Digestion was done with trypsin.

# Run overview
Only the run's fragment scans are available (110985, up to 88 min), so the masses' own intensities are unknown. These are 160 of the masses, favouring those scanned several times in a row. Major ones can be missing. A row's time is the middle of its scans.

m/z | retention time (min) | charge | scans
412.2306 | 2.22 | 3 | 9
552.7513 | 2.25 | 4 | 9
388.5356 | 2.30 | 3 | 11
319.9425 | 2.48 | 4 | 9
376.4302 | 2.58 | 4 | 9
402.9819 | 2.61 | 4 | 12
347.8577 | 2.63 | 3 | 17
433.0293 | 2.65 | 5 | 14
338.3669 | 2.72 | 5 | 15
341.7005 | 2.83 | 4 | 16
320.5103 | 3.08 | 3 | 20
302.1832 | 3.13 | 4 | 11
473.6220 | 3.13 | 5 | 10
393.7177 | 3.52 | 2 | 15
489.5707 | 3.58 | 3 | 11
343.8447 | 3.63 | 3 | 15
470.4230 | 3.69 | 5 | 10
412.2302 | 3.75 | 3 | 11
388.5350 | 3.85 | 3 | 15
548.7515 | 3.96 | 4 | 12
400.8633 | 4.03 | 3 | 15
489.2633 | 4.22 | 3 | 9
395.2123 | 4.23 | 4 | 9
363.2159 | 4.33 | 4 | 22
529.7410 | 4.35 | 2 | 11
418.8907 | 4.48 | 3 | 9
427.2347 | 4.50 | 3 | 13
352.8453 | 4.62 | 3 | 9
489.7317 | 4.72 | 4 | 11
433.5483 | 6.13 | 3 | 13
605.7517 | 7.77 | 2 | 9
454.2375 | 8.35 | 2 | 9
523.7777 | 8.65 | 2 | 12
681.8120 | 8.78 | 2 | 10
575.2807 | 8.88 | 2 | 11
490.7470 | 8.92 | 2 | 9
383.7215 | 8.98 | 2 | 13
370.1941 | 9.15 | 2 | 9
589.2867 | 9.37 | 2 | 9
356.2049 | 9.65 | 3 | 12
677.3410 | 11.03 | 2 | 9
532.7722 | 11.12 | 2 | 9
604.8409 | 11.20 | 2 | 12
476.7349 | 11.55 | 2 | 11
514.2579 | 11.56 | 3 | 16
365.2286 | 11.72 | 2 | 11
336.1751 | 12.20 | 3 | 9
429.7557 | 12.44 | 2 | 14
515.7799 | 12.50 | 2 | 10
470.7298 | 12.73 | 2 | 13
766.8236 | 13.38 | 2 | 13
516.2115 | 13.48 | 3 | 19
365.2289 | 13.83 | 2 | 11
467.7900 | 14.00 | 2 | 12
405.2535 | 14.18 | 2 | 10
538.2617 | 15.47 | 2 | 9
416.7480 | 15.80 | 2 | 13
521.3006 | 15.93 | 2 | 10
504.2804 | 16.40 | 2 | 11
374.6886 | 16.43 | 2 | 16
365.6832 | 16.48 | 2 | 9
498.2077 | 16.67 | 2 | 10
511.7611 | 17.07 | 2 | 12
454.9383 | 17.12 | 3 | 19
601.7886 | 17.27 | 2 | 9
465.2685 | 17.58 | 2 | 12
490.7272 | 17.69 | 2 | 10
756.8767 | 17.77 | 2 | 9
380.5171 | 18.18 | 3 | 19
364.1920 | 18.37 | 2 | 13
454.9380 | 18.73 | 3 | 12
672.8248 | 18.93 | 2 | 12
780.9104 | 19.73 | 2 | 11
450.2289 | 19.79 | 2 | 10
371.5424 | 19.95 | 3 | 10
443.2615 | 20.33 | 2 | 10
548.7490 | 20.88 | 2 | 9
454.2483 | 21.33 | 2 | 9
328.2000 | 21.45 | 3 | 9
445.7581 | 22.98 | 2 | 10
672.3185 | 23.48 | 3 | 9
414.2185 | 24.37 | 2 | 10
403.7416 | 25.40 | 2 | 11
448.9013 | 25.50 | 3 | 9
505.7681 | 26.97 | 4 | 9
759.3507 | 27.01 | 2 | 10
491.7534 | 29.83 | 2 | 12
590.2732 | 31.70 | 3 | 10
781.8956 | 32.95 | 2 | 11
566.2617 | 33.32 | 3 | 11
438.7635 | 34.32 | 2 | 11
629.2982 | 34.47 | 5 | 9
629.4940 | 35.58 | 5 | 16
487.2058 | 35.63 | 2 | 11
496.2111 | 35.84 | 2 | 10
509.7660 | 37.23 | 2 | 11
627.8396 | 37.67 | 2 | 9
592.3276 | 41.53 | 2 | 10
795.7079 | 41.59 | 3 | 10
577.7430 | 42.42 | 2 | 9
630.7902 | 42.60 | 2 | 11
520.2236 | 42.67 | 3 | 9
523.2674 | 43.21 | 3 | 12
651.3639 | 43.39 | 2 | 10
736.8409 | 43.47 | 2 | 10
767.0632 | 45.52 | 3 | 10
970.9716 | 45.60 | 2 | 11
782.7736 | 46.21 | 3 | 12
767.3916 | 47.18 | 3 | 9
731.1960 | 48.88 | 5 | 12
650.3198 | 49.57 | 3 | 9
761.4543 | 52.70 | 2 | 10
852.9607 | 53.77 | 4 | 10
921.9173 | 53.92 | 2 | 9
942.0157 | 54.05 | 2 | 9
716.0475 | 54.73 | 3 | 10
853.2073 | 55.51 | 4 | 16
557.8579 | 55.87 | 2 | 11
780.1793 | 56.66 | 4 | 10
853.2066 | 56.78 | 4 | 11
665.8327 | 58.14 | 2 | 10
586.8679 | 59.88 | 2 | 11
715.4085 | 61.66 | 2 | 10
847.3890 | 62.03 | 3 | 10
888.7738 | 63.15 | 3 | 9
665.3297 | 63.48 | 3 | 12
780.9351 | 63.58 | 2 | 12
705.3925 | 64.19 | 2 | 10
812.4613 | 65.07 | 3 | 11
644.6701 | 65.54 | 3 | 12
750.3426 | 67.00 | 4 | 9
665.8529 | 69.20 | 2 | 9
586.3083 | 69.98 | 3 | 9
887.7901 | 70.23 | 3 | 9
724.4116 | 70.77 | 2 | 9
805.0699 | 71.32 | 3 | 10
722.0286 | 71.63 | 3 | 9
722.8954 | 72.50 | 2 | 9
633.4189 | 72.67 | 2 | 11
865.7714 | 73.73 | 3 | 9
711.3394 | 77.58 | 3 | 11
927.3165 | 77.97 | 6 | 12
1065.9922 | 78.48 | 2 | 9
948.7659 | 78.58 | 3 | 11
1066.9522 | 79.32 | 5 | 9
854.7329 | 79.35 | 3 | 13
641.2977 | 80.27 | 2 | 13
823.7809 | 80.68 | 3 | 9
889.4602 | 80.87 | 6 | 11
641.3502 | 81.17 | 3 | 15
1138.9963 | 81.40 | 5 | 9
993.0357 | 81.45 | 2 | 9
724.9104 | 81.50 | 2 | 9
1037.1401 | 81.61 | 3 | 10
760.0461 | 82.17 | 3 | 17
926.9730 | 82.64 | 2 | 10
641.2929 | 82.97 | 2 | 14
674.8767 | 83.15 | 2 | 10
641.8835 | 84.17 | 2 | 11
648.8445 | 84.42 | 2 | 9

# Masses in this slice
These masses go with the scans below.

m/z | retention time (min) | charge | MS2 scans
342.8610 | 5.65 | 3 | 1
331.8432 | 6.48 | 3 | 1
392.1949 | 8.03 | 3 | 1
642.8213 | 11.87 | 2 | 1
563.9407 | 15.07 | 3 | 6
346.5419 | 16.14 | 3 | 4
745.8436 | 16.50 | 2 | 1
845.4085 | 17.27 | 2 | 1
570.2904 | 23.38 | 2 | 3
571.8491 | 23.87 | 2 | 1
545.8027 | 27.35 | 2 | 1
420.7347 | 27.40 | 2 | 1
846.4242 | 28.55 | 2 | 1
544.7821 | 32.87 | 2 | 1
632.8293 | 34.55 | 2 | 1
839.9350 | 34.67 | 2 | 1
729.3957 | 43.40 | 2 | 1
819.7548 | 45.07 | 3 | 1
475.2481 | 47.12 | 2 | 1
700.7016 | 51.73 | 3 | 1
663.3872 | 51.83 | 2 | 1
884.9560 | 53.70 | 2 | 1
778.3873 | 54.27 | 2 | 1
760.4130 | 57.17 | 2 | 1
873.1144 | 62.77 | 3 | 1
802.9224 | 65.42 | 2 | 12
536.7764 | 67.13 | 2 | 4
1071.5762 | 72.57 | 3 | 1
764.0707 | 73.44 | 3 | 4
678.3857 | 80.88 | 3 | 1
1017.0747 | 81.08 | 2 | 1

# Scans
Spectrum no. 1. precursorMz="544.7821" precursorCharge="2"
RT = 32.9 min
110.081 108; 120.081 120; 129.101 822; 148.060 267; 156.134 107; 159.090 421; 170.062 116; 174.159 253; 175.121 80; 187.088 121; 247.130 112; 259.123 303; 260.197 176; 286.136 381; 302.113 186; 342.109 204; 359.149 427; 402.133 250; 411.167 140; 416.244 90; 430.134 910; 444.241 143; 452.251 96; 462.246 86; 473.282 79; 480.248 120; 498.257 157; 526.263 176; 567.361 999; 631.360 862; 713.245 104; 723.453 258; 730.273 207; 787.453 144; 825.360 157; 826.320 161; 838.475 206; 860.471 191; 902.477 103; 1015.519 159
What each peak is: 159.09: imm. W, 175.12: y1, 302.11: b2, 567.36: y5-CH4SO, 631.36: y5, 723.45: y7-CH4SO, 787.45: y7, 838.48: y8-CH4SO, 902.48: y8
Sequence: WDGVPIVM[Oxidation]R, probability 99%

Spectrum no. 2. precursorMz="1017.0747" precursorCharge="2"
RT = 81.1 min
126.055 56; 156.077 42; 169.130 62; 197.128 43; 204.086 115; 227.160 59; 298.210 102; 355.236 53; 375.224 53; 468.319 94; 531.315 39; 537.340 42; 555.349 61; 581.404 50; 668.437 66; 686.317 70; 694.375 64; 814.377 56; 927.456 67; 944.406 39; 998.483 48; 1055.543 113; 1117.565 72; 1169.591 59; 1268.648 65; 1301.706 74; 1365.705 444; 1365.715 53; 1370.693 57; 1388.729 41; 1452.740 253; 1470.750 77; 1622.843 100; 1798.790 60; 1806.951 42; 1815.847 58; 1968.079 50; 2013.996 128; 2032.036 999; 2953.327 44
What each peak is: 298.21: b3, 355.24: int(IIQ), 468.32: b5, 581.40: b6, 668.44: b7, 686.32: y6, 814.38: y7, 927.46: y8, 1169.59: y10, 1268.65: y11, 1301.71: y12-CH4SO, 1365.71: y12, 1452.74: y13, 1622.84: y15, 1806.95: y17
Sequence: LIALGLSPVEIIQGYTM[Oxidation]AK, probability 99%

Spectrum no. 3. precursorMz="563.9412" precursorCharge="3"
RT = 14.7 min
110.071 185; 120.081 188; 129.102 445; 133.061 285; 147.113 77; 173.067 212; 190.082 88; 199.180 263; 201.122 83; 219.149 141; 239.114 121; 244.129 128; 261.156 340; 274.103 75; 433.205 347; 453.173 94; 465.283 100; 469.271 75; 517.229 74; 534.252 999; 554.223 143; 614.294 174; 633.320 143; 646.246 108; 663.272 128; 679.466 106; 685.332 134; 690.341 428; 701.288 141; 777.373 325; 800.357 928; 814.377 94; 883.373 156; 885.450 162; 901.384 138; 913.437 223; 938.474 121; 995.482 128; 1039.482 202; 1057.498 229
What each peak is: 110.07: imm. H, 120.08: imm. F, 129.10: y1-H2O, 147.11: y1, 201.12: int(LS), 219.15: a2, 239.11: int(TH), 244.13: y2-NH3, 261.16: y2, 274.10: int(TGD), 433.21: y4, 453.17: int(HEAD), 517.23: y5-NH3, 534.25: y5, 614.29: b5, 633.32: y6, 685.33: b6, 690.34: y7, 777.37: y8, 800.36: b7, 885.45: a8, 913.44: b8, 1039.48: b10-H2O, 1057.50: b10
Sequence: VFTHEADLSGVTGDNK, probability 99%

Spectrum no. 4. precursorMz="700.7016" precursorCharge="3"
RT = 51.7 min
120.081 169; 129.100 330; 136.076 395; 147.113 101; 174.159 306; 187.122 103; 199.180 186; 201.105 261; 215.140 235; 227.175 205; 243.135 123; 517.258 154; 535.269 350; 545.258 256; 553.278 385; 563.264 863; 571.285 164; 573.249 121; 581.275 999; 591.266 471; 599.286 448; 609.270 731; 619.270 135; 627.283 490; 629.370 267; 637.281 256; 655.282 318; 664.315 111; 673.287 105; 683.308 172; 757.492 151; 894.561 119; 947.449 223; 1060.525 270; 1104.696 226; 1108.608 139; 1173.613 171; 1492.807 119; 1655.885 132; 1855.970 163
What each peak is: 136.08: imm. Y, 215.14: a2, 243.14: b2, 757.49: y7, 894.56: y8, 1104.70: y10, 1492.81: y14, 1655.89: y15, 1855.97: y17
Sequence: ELAEYDSGEPLHSLVILGR with an M+2 precursor, probability 65%

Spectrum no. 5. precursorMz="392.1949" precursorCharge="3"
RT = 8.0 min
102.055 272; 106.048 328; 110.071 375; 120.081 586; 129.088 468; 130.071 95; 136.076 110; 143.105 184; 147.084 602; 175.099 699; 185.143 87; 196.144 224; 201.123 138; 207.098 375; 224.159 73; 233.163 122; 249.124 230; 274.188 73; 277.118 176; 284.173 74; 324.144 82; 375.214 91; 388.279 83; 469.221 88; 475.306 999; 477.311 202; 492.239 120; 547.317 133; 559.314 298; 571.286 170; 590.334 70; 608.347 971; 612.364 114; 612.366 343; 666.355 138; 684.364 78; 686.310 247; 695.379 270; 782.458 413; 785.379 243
What each peak is: 102.06: imm. E, 110.07: imm. H, 120.08: imm. F, 233.16: a2, 249.12: y4-NH3++, 284.17: y2, 571.29: y5, 686.31: y6, 785.38: y7
Sequence: IFEVDGETHK, probability 90%

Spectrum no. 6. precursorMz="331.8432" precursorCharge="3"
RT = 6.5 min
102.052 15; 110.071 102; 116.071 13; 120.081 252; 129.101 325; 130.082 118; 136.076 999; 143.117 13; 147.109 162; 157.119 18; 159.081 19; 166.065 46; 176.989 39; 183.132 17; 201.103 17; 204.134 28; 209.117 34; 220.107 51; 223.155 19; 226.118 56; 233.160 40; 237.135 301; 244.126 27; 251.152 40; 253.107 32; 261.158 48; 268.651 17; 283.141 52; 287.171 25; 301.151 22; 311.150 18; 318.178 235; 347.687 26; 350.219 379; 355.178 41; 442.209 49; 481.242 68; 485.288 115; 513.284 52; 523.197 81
What each peak is: 110.07: imm. H, 129.10: y1-H2O, 136.08: imm. Y, 223.16: int(HL-CO), 237.14: b2, 244.13: y2-NH3, 251.15: int(HL), 261.16: y2, 301.15: y3-NH3, 318.18: y3, 350.22: b3, 481.24: y4, 485.29: a4, 513.28: b4
Sequence: VHLYYGNK, probability 99%

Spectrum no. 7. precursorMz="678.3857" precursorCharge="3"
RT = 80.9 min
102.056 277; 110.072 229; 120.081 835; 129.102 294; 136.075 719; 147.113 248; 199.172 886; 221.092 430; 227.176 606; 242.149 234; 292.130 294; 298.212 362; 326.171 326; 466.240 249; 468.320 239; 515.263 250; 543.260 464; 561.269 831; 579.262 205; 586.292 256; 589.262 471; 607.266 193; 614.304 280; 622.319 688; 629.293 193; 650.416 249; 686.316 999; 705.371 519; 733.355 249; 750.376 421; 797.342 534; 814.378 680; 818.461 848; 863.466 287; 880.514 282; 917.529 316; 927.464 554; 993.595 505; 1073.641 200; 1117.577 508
Same neutral mass as scan 2, in a different charge state and at about the same time. Shared peaks include scan 2's b3, b5, y6, y7 and y8.
What each peak is: 102.06: imm. E, 129.10: y1-H2O, 136.08: imm. Y, 147.11: y1, 227.18: b2, 242.15: int(ALG), 298.21: b3, 326.17: int(PVE), 466.24: y4, 468.32: b5, 622.32: y6-CH4SO, 629.29: y5, 650.42: b7-H2O, 686.32: y6, 750.38: y7-CH4SO, 797.34: y7-NH3, 814.38: y7, 863.47: y8-CH4SO, 927.46: y8, 993.60: b10
Sequence: LIALGLSPVEIIQGYTM[Oxidation]AK, probability 99%

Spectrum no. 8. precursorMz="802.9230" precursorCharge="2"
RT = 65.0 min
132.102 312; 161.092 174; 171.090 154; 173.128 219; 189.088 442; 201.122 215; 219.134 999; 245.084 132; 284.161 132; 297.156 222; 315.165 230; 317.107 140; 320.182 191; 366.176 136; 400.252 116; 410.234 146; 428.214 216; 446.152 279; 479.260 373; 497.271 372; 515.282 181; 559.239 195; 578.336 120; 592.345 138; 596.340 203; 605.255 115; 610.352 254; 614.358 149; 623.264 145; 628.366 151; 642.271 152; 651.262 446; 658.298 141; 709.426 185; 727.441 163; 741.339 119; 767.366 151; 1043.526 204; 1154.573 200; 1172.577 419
What each peak is: 132.10: y1, 161.09: int(TS-CO), 189.09: int(TS), 201.12: y2-H2O, 219.13: y2, 297.16: b4-H2O, 315.17: b4, 317.11: int(SND), 320.18: y3, 446.15: int(SNDE), 497.27: b6-H2O, 515.28: b6, 610.35: b7-H2O, 628.37: b7, 709.43: b8-H2O, 727.44: b8, 1043.53: b11, 1154.57: b12-H2O, 1172.58: b12
Sequence: IGGSLSIVSNDELTSL, probability 99%

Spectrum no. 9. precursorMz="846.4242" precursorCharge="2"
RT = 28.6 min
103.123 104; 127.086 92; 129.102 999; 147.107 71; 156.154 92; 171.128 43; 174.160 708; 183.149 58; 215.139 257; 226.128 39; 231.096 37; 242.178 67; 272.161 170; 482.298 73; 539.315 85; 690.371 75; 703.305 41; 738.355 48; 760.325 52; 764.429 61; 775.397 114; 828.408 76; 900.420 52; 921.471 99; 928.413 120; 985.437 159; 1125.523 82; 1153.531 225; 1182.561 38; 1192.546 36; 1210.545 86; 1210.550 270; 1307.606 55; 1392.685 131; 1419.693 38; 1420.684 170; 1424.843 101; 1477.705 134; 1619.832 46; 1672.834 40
What each peak is: 215.14: y2, 272.16: y3, 482.30: y5, 539.32: y6, 703.31: b7, 760.33: b8, 764.43: y9, 900.42: a10, 928.41: b10, 985.44: b11, 1125.52: a13, 1153.53: b13, 1192.55: b14-H2O, 1210.55: b14, 1307.61: b15, 1392.69: a16, 1420.68: b16, 1477.71: b17
Sequence: SGDRGETGPAGPAGPIGPV, probability 99%

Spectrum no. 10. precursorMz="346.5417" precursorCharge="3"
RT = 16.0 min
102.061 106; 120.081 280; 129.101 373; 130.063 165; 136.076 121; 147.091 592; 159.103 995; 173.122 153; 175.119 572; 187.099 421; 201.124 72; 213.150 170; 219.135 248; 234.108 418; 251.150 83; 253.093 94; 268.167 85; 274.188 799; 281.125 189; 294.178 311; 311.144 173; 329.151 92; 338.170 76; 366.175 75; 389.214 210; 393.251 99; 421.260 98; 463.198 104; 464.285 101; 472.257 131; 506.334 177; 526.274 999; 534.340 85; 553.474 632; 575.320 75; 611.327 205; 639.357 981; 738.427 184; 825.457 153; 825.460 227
What each peak is: 175.12: y1, 274.19: y2, 366.18: int(LHD), 389.21: y3, 526.27: y4, 639.36: y5, 738.43: y6, 825.46: y7
Sequence: LVSVLHDVR, probability 99%

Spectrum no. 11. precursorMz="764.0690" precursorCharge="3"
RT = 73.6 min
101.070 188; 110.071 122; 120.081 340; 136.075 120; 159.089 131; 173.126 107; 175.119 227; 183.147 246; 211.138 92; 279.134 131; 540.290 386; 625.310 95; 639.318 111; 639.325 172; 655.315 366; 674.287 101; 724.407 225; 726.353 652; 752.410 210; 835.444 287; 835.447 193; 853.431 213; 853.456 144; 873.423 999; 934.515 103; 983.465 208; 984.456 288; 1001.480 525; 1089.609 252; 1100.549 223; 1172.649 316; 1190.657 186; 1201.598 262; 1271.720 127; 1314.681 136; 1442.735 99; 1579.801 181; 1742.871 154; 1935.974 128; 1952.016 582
What each peak is: 101.07: imm. Q, 110.07: imm. H, 120.08: imm. F, 136.08: imm. Y, 175.12: y1, 540.29: y4, 639.33: int(PIYHQ), 655.32: y5, 726.35: y6, 752.41: int(PIYHQI), 873.42: y7, 983.47: y8-H2O, 984.46: y8-NH3, 1001.48: y8, 1089.61: b9, 1100.55: y9, 1172.65: b10-H2O, 1190.66: b10, 1201.60: y10, 1271.72: b11-H2O, 1314.68: y11, 1442.74: y12, 1579.80: y13, 1742.87: y14, 1935.97: y16-NH3
Sequence: [Gln->pyro-Glu]-QLLPIYHQITVQFADLHDR, probability 99%

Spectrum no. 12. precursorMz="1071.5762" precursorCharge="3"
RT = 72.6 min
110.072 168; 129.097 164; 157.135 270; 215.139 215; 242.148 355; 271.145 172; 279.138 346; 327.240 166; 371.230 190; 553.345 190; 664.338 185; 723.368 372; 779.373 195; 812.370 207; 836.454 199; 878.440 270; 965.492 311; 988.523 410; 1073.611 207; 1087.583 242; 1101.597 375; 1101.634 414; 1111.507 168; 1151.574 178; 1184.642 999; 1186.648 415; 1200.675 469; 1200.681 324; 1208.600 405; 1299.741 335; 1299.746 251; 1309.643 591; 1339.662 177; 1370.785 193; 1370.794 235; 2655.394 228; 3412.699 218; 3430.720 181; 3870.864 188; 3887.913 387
What each peak is: 110.07: imm. H, 242.15: int(AGI), 371.23: y4-NH3, 664.34: y12++, 723.37: y7, 836.45: y8, 965.49: y9, 988.52: b11, 1087.58: b12, 1186.65: b13, 1208.60: y11-H2O, 1309.64: y12-H2O
Sequence: LPLVGGHEGAGVVVAKGENVTNFEIGDYAGIK with an M+2 precursor, probability 55%

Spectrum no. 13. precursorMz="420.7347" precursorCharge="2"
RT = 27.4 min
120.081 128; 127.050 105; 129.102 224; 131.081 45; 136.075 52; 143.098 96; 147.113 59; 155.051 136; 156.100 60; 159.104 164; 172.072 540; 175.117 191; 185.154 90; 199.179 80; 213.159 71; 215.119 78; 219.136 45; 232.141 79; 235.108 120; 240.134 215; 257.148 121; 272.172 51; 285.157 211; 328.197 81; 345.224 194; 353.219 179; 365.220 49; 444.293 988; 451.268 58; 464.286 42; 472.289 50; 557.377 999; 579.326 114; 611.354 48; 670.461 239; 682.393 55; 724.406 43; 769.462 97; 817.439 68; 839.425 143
What each peak is: 120.08: imm. F, 129.10: y1-H2O, 131.08: a2, 147.11: y1, 365.22: y3, 464.29: y4, 611.35: y5, 682.39: y6
Sequence: GTAFVAFK, probability 90%
Another precursor seems to contribute: GNIIVLGR/2 at m/z 421.27, with 172.07: b2, 175.12: y1, 232.14: y2, 285.16: b3, 345.22: y3, 444.29: y4, 557.38: y5, 670.46: y6

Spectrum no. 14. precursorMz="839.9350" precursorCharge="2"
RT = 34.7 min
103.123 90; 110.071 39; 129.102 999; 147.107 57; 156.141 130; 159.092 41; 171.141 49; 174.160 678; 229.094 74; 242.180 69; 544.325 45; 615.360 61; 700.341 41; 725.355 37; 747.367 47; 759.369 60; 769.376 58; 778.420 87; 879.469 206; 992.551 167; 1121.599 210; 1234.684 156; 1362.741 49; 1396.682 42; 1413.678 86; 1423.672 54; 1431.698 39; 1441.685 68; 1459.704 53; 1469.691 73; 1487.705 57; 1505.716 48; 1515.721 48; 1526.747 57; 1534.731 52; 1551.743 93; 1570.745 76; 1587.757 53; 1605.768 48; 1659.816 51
What each peak is: 229.09: b2, 544.33: y5, 615.36: y6, 778.42: y7, 879.47: y8, 992.55: y9, 1121.60: y10, 1234.68: y11, 1362.74: y12
Sequence: NNSQLEITYAGVVNR with an M+1 precursor, probability 99%

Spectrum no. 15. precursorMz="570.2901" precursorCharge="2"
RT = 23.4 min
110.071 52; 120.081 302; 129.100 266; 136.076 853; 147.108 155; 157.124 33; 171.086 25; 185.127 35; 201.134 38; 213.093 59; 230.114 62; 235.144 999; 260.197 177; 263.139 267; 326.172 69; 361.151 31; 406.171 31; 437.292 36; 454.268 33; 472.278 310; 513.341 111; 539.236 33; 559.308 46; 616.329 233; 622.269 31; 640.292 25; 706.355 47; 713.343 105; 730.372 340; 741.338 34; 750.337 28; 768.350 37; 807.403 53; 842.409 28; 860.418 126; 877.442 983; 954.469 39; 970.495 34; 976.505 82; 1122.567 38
What each peak is: 120.08: imm. F, 136.08: imm. Y, 235.14: a2, 260.20: y2, 263.14: b2, 326.17: int(PDI), 406.17: int(FNGS), 454.27: y4-H2O, 472.28: y4, 559.31: y5, 616.33: y6, 713.34: y7-NH3, 730.37: y7, 860.42: y8-NH3, 877.44: y8, 976.51: y9
Sequence: YVFNGSPDIK, probability 99%

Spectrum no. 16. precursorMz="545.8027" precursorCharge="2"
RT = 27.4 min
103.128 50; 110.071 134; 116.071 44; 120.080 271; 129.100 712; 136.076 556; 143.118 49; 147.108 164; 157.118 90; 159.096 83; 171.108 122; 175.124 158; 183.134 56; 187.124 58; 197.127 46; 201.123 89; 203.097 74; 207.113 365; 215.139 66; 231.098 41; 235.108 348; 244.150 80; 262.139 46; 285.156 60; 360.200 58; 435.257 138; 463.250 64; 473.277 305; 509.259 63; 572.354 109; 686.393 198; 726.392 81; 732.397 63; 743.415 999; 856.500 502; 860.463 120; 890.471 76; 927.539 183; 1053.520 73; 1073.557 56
What each peak is: 136.08: imm. Y, 207.11: a2, 235.11: b2, 285.16: int(IGN), 360.20: y3, 473.28: y4, 572.35: y5, 686.39: y6, 726.39: y7-NH3, 743.42: y7, 856.50: y8, 927.54: y9
Sequence: YAIGNVINAR, probability 99%

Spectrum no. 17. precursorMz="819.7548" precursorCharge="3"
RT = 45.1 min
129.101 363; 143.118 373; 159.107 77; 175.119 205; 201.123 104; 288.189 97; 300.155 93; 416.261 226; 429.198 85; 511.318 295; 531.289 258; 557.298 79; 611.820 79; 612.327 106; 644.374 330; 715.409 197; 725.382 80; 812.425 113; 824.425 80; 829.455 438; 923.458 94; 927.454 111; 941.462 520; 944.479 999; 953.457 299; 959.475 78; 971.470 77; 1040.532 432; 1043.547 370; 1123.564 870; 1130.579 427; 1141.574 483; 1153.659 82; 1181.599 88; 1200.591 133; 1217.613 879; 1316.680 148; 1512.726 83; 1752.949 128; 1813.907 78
What each peak is: 143.12: a2, 175.12: y1, 201.12: int(VT), 300.16: b3, 416.26: y3, 429.20: b4, 531.29: y4, 557.30: b5, 611.82: b12-H2O++, 612.33: b12-H2O++ M+1, 644.37: y5, 715.41: y6, 725.38: b7, 829.46: y7, 927.45: y8-NH3, 941.46: b9, 944.48: y8, 1040.53: b10, 1043.55: y9, 1123.56: b11-H2O, 1130.58: y10, 1141.57: b11, 1200.59: y11-NH3, 1217.61: y11, 1316.68: y12
Sequence: AVEEKPASEVTVSSVDNALDQLR, probability 99%

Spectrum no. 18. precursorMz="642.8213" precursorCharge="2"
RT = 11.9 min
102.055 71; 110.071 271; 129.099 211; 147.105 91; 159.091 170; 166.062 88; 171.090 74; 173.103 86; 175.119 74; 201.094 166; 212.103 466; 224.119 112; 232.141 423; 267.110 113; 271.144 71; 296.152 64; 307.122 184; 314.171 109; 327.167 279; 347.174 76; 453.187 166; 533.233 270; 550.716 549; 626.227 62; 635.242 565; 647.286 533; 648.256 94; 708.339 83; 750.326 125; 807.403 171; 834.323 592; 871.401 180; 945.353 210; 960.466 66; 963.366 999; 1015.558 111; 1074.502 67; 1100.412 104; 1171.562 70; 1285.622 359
What each peak is: 102.06: imm. E, 175.12: y1, 314.17: b3, 708.34: y6, 807.40: y7-CH4SO, 871.40: y7
Sequence: AELVYTSTM[Oxidation]PR with an M+1 precursor, probability 30%; AELVYTSTMP[Oxidation]R with an M+1 precursor, probability 25%

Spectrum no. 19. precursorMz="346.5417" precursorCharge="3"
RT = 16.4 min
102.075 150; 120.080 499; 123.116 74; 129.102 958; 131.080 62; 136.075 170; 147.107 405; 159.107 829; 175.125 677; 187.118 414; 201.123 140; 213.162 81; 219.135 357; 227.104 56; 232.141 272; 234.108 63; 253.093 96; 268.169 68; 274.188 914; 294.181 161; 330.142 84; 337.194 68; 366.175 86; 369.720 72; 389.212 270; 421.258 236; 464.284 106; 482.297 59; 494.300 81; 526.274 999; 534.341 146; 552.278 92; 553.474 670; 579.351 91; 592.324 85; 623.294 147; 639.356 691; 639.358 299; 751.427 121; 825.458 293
Same precursor as scan 10 and at about the same time. Shared peaks include scan 10's y2, y3, y4, y5 and y7.
What each peak is: 213.16: b2, 274.19: y2, 366.18: int(LHD), 369.72: y6++, 389.21: y3, 526.27: y4, 639.36: y5, 825.46: y7
Sequence: LVSVLHDVR, probability 99%

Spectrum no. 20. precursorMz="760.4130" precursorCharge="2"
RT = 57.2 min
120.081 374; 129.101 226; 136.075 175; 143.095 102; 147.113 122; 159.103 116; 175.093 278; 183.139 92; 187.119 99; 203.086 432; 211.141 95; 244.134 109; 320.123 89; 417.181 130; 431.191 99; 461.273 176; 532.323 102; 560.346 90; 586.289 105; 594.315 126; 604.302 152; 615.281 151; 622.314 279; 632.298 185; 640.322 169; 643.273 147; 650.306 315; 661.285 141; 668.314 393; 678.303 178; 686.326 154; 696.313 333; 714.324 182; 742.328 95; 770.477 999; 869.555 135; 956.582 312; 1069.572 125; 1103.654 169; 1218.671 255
What each peak is: 120.08: imm. F, 147.11: y1, 175.09: a2, 203.09: b2, 417.18: b4, 461.27: y4, 560.35: y5, 770.48: y7, 869.56: y8, 956.58: y9, 1103.65: y10, 1218.67: y11
Sequence: MAVDFSVPLVTNVK, probability 98%

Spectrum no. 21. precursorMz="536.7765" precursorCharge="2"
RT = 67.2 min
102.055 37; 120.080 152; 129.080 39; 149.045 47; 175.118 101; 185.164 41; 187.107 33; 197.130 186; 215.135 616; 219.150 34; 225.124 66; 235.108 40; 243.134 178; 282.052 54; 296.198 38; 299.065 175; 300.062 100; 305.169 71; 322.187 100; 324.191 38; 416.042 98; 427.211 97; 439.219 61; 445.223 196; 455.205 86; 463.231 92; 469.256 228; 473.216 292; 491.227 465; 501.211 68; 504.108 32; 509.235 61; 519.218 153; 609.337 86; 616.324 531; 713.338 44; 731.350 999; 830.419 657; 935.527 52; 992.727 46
What each peak is: 102.06: a1, 120.08: imm. F, 175.12: y1, 225.12: b2-H2O, 243.13: b2, 322.19: y2, 324.19: b3-H2O, 439.22: b4-H2O, 469.26: y3, 616.32: y4, 713.34: y5-H2O, 731.35: y5, 830.42: y6
Sequence: ELVDFFFR, probability 99%

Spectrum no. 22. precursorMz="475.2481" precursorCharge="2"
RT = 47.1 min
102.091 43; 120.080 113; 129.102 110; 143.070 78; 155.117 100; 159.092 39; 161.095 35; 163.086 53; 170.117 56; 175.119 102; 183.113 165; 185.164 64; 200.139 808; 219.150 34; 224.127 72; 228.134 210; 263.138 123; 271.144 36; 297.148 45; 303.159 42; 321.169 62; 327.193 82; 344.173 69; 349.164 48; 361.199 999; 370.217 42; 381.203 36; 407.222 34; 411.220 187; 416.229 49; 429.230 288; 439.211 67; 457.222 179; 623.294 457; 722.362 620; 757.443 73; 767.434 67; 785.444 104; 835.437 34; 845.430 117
What each peak is: 120.08: imm. F, 159.09: imm. W, 175.12: y1, 200.14: a2, 228.13: b2, 344.17: y2-NH3, 361.20: y2, 623.29: y4, 722.36: y5
Sequence: NLVFDWR, probability 98%

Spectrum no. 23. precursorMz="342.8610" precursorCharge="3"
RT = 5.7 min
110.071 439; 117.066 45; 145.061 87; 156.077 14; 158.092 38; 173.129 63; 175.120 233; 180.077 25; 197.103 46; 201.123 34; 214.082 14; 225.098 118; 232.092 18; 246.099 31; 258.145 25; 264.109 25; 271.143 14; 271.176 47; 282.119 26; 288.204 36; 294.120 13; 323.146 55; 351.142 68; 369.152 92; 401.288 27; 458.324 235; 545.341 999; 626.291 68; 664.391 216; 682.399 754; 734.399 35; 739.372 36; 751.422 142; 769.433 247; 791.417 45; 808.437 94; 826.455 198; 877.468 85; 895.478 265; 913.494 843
What each peak is: 110.07: imm. H, 117.07: int(SG-CO), 145.06: int(SG), 158.09: y1-NH3, 173.13: a2, 175.12: y1, 197.10: int(SH-CO), 201.12: b2, 214.08: int(SGS-H2O), 225.10: int(SH), 232.09: int(SGS), 258.15: b3, 264.11: int(GSH-H2O), 271.18: y2-NH3, 282.12: int(GSH), 288.20: y2, 369.15: int(SGSH), 401.29: y3, 545.34: y5, 626.29: b7, 664.39: y6-H2O, 682.40: y6, 739.37: b8, 751.42: y7-H2O, 769.43: y7, 808.44: y8-H2O, 826.46: y8, 895.48: y9-H2O, 913.49: y9
Sequence: ISGSHSGLIR, probability 99%

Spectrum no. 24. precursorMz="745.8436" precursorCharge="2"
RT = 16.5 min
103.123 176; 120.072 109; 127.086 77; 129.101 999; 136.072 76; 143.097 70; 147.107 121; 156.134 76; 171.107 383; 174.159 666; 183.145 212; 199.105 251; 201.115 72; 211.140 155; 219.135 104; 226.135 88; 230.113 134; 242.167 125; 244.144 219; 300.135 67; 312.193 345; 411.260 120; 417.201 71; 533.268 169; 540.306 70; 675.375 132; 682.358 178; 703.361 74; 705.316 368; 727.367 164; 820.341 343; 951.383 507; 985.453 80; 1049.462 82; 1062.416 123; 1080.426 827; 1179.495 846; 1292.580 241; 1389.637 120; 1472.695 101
What each peak is: 199.11: b2, 230.11: int(QT), 312.19: b3, 411.26: b4, 533.27: y4, 540.31: b5, 705.32: y6, 820.34: y7, 951.38: y8, 1062.42: y9-H2O, 1080.43: y9, 1179.50: y10, 1292.58: y11, 1389.64: y12
Sequence: TPIVEMDGDEQTR, probability 99%

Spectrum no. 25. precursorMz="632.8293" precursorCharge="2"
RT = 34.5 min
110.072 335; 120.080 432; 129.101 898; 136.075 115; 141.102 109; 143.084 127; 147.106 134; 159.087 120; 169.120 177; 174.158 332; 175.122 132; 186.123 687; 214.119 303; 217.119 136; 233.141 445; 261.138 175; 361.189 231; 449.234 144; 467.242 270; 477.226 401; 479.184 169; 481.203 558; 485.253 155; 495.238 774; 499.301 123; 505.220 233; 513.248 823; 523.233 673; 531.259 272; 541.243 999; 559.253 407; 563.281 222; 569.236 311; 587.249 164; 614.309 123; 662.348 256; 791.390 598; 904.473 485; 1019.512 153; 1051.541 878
What each peak is: 120.08: imm. F, 175.12: y1, 186.12: a2, 214.12: b2, 361.19: b3, 563.28: y5, 662.35: y6, 791.39: y7, 904.47: y8, 1051.54: y9
Sequence: NVFIEVTATDR, probability 99%

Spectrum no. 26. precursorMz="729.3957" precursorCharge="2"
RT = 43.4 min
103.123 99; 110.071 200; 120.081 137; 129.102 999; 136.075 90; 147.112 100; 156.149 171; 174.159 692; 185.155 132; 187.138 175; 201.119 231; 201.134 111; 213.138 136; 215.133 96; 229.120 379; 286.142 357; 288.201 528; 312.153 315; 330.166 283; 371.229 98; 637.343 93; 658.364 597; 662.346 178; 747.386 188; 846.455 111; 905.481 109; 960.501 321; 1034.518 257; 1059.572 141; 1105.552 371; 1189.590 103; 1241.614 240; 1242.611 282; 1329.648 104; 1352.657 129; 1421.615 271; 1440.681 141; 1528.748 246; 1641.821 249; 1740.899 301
What each peak is: 129.10: y1-H2O, 147.11: y1, 286.14: b3, 747.39: y7, 846.46: y8, 960.50: y9, 1059.57: y10
Sequence: IGDLVNVEVDVTGK, probability 90%

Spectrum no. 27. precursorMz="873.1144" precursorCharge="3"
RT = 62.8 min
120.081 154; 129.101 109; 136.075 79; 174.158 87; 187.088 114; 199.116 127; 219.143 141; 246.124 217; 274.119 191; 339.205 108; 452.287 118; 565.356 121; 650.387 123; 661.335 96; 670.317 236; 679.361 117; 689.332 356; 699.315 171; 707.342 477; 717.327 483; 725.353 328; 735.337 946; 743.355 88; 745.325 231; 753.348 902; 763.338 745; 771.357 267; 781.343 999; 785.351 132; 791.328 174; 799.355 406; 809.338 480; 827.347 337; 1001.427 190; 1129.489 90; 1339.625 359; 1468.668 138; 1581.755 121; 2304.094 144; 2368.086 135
What each peak is: 129.10: y1-H2O, 246.12: a2, 274.12: b2, 670.32: y13++, 785.35: y8, 1001.43: y10, 1129.49: y11, 1339.63: y13, 1468.67: y14, 1581.76: y15
Sequence: SWPTPVAALIIEPIQSEGGDNHASK, probability 90%

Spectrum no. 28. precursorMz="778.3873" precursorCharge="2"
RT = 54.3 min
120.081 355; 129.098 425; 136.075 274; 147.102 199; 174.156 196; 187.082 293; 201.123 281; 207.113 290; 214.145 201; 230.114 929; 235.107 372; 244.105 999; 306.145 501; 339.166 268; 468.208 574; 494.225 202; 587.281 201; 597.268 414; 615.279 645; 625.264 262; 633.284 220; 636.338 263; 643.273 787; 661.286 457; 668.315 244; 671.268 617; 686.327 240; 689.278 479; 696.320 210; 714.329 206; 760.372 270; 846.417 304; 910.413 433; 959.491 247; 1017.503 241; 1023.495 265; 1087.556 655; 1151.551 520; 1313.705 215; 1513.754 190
What each peak is: 120.08: imm. F, 207.11: a2, 235.11: b2, 306.15: b3, 846.42: y8-CH4SO, 910.41: y8, 959.49: y9-CH4SO, 1023.50: y9, 1087.56: y11-CH4SO, 1151.55: y11
Sequence: SFAVGALSEM[Oxidation]ALGMR, probability 60%; SFAVGALSEMALGM[Oxidation]R, probability 30%

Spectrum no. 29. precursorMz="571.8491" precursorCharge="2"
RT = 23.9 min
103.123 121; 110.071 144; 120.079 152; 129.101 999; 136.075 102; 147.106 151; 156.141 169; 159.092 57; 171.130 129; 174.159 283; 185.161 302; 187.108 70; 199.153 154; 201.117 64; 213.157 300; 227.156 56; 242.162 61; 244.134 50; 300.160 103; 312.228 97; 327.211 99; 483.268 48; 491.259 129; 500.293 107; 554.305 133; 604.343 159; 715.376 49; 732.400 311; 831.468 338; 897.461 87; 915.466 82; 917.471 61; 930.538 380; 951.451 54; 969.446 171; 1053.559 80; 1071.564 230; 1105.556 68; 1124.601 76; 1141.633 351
What each peak is: 213.16: b2, 312.23: b3, 491.26: y4, 604.34: y5, 715.38: y6-NH3, 732.40: y6, 831.47: y7, 930.54: y8
Sequence: IVVVQISQTR, probability 99%

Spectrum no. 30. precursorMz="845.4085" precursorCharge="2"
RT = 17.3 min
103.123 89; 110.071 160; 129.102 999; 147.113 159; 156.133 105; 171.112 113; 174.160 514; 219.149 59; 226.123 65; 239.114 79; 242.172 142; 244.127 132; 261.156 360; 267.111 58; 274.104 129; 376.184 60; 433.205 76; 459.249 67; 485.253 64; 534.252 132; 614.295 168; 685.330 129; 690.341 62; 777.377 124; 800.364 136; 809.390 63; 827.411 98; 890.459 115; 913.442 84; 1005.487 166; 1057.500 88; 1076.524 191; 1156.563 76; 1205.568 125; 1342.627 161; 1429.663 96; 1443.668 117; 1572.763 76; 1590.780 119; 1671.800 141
Same neutral mass as scan 3, at another charge, but 3 min later. Recurring here: that scan's b8, b10, y1, y2, y4, y5, y7 and y8.
What each peak is: 110.07: imm. H, 129.10: y1-H2O, 147.11: y1, 219.15: a2, 239.11: int(TH), 244.13: y2-NH3, 261.16: y2, 267.11: int(HE), 274.10: int(TGD), 376.18: y3, 433.21: y4, 485.25: b4, 534.25: y5, 614.30: b5, 685.33: b6, 690.34: y7, 777.38: y8, 800.36: b7, 890.46: y9, 913.44: b8, 1005.49: y10, 1057.50: b10, 1076.52: y11, 1156.56: b11, 1205.57: y12, 1342.63: y13, 1429.66: b14, 1443.67: y14
Sequence: VFTHEADLSGVTGDNK, probability 99%

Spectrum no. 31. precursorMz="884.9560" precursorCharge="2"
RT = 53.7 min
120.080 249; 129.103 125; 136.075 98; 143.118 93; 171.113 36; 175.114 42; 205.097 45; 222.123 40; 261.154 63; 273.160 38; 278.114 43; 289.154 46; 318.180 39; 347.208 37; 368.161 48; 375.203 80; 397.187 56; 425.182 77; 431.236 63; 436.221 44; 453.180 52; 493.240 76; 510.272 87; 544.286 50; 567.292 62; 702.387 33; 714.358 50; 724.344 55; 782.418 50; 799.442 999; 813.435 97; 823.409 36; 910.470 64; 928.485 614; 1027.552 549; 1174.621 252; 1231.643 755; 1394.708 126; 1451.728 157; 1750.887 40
What each peak is: 120.08: imm. F, 136.08: imm. Y, 143.12: a2, 171.11: b2, 205.10: int(FG), 278.11: int(GYG), 318.18: b3, 347.21: a4, 368.16: int(FGY), 375.20: b4, 425.18: int(FGYG), 431.24: y3, 702.39: y6, 724.34: b7-H2O, 782.42: y7-NH3, 799.44: y7, 823.41: b8-H2O, 910.47: y8-H2O, 928.49: y8, 1027.55: y9, 1174.62: y10, 1231.64: y11, 1394.71: y12, 1451.73: y13
Sequence: GIFGYGFVEPSAIQQR, probability 99%

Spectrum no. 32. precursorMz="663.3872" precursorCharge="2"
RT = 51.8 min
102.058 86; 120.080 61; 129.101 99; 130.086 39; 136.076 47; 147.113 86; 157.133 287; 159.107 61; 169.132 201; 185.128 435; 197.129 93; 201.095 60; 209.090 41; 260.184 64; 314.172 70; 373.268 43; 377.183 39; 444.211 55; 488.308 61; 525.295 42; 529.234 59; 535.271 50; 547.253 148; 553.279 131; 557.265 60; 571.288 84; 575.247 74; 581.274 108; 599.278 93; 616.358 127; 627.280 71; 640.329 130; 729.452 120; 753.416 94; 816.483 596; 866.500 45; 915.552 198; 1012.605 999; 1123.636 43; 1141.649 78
What each peak is: 129.10: y1-H2O, 130.09: y1-NH3, 147.11: y1, 157.13: a2, 169.13: int(PV-CO), 185.13: b2, 197.13: int(PV), 314.17: b3, 444.21: int(SLQD), 488.31: y4, 640.33: int(PVSLQD), 729.45: y6, 816.48: y7, 915.55: y8, 1012.61: y9, 1123.64: y10-H2O, 1141.65: y10
Sequence: LAEPVSLQDIIK, probability 99%

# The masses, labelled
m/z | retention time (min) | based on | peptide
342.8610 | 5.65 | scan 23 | ISGSHSGLIR
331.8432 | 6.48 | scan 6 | VHLYYGNK
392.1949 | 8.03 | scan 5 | IFEVDGETHK
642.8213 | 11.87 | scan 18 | AELVYTSTM[Oxidation]PR with an M+1 precursor (only a guess)
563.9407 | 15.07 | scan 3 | VFTHEADLSGVTGDNK
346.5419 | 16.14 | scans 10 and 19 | LVSVLHDVR
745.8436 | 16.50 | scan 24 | TPIVEMDGDEQTR
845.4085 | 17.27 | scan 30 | VFTHEADLSGVTGDNK
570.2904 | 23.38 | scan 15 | YVFNGSPDIK
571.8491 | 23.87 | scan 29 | IVVVQISQTR
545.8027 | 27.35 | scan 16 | YAIGNVINAR
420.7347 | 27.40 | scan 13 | GTAFVAFK
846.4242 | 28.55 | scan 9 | SGDRGETGPAGPAGPIGPV
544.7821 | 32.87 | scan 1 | WDGVPIVM[Oxidation]R
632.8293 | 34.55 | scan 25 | NVFIEVTATDR
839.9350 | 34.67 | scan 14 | NNSQLEITYAGVVNR with an M+1 precursor
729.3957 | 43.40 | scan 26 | IGDLVNVEVDVTGK
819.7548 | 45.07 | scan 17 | AVEEKPASEVTVSSVDNALDQLR
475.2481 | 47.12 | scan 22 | NLVFDWR
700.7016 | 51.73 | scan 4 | ELAEYDSGEPLHSLVILGR with an M+2 precursor (uncertain)
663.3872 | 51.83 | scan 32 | LAEPVSLQDIIK
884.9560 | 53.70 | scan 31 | GIFGYGFVEPSAIQQR
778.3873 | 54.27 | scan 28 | SFAVGALSEM[Oxidation]ALGMR (site uncertain)
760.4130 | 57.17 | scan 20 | MAVDFSVPLVTNVK
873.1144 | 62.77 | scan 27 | SWPTPVAALIIEPIQSEGGDNHASK
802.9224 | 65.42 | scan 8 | IGGSLSIVSNDELTSL
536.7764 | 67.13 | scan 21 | ELVDFFFR
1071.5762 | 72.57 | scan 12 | LPLVGGHEGAGVVVAKGENVTNFEIGDYAGIK with an M+2 precursor (uncertain)
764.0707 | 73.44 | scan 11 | [Gln->pyro-Glu]-QLLPIYHQITVQFADLHDR
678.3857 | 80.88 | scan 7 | LIALGLSPVEIIQGYTM[Oxidation]AK
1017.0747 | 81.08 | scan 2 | LIALGLSPVEIIQGYTM[Oxidation]AK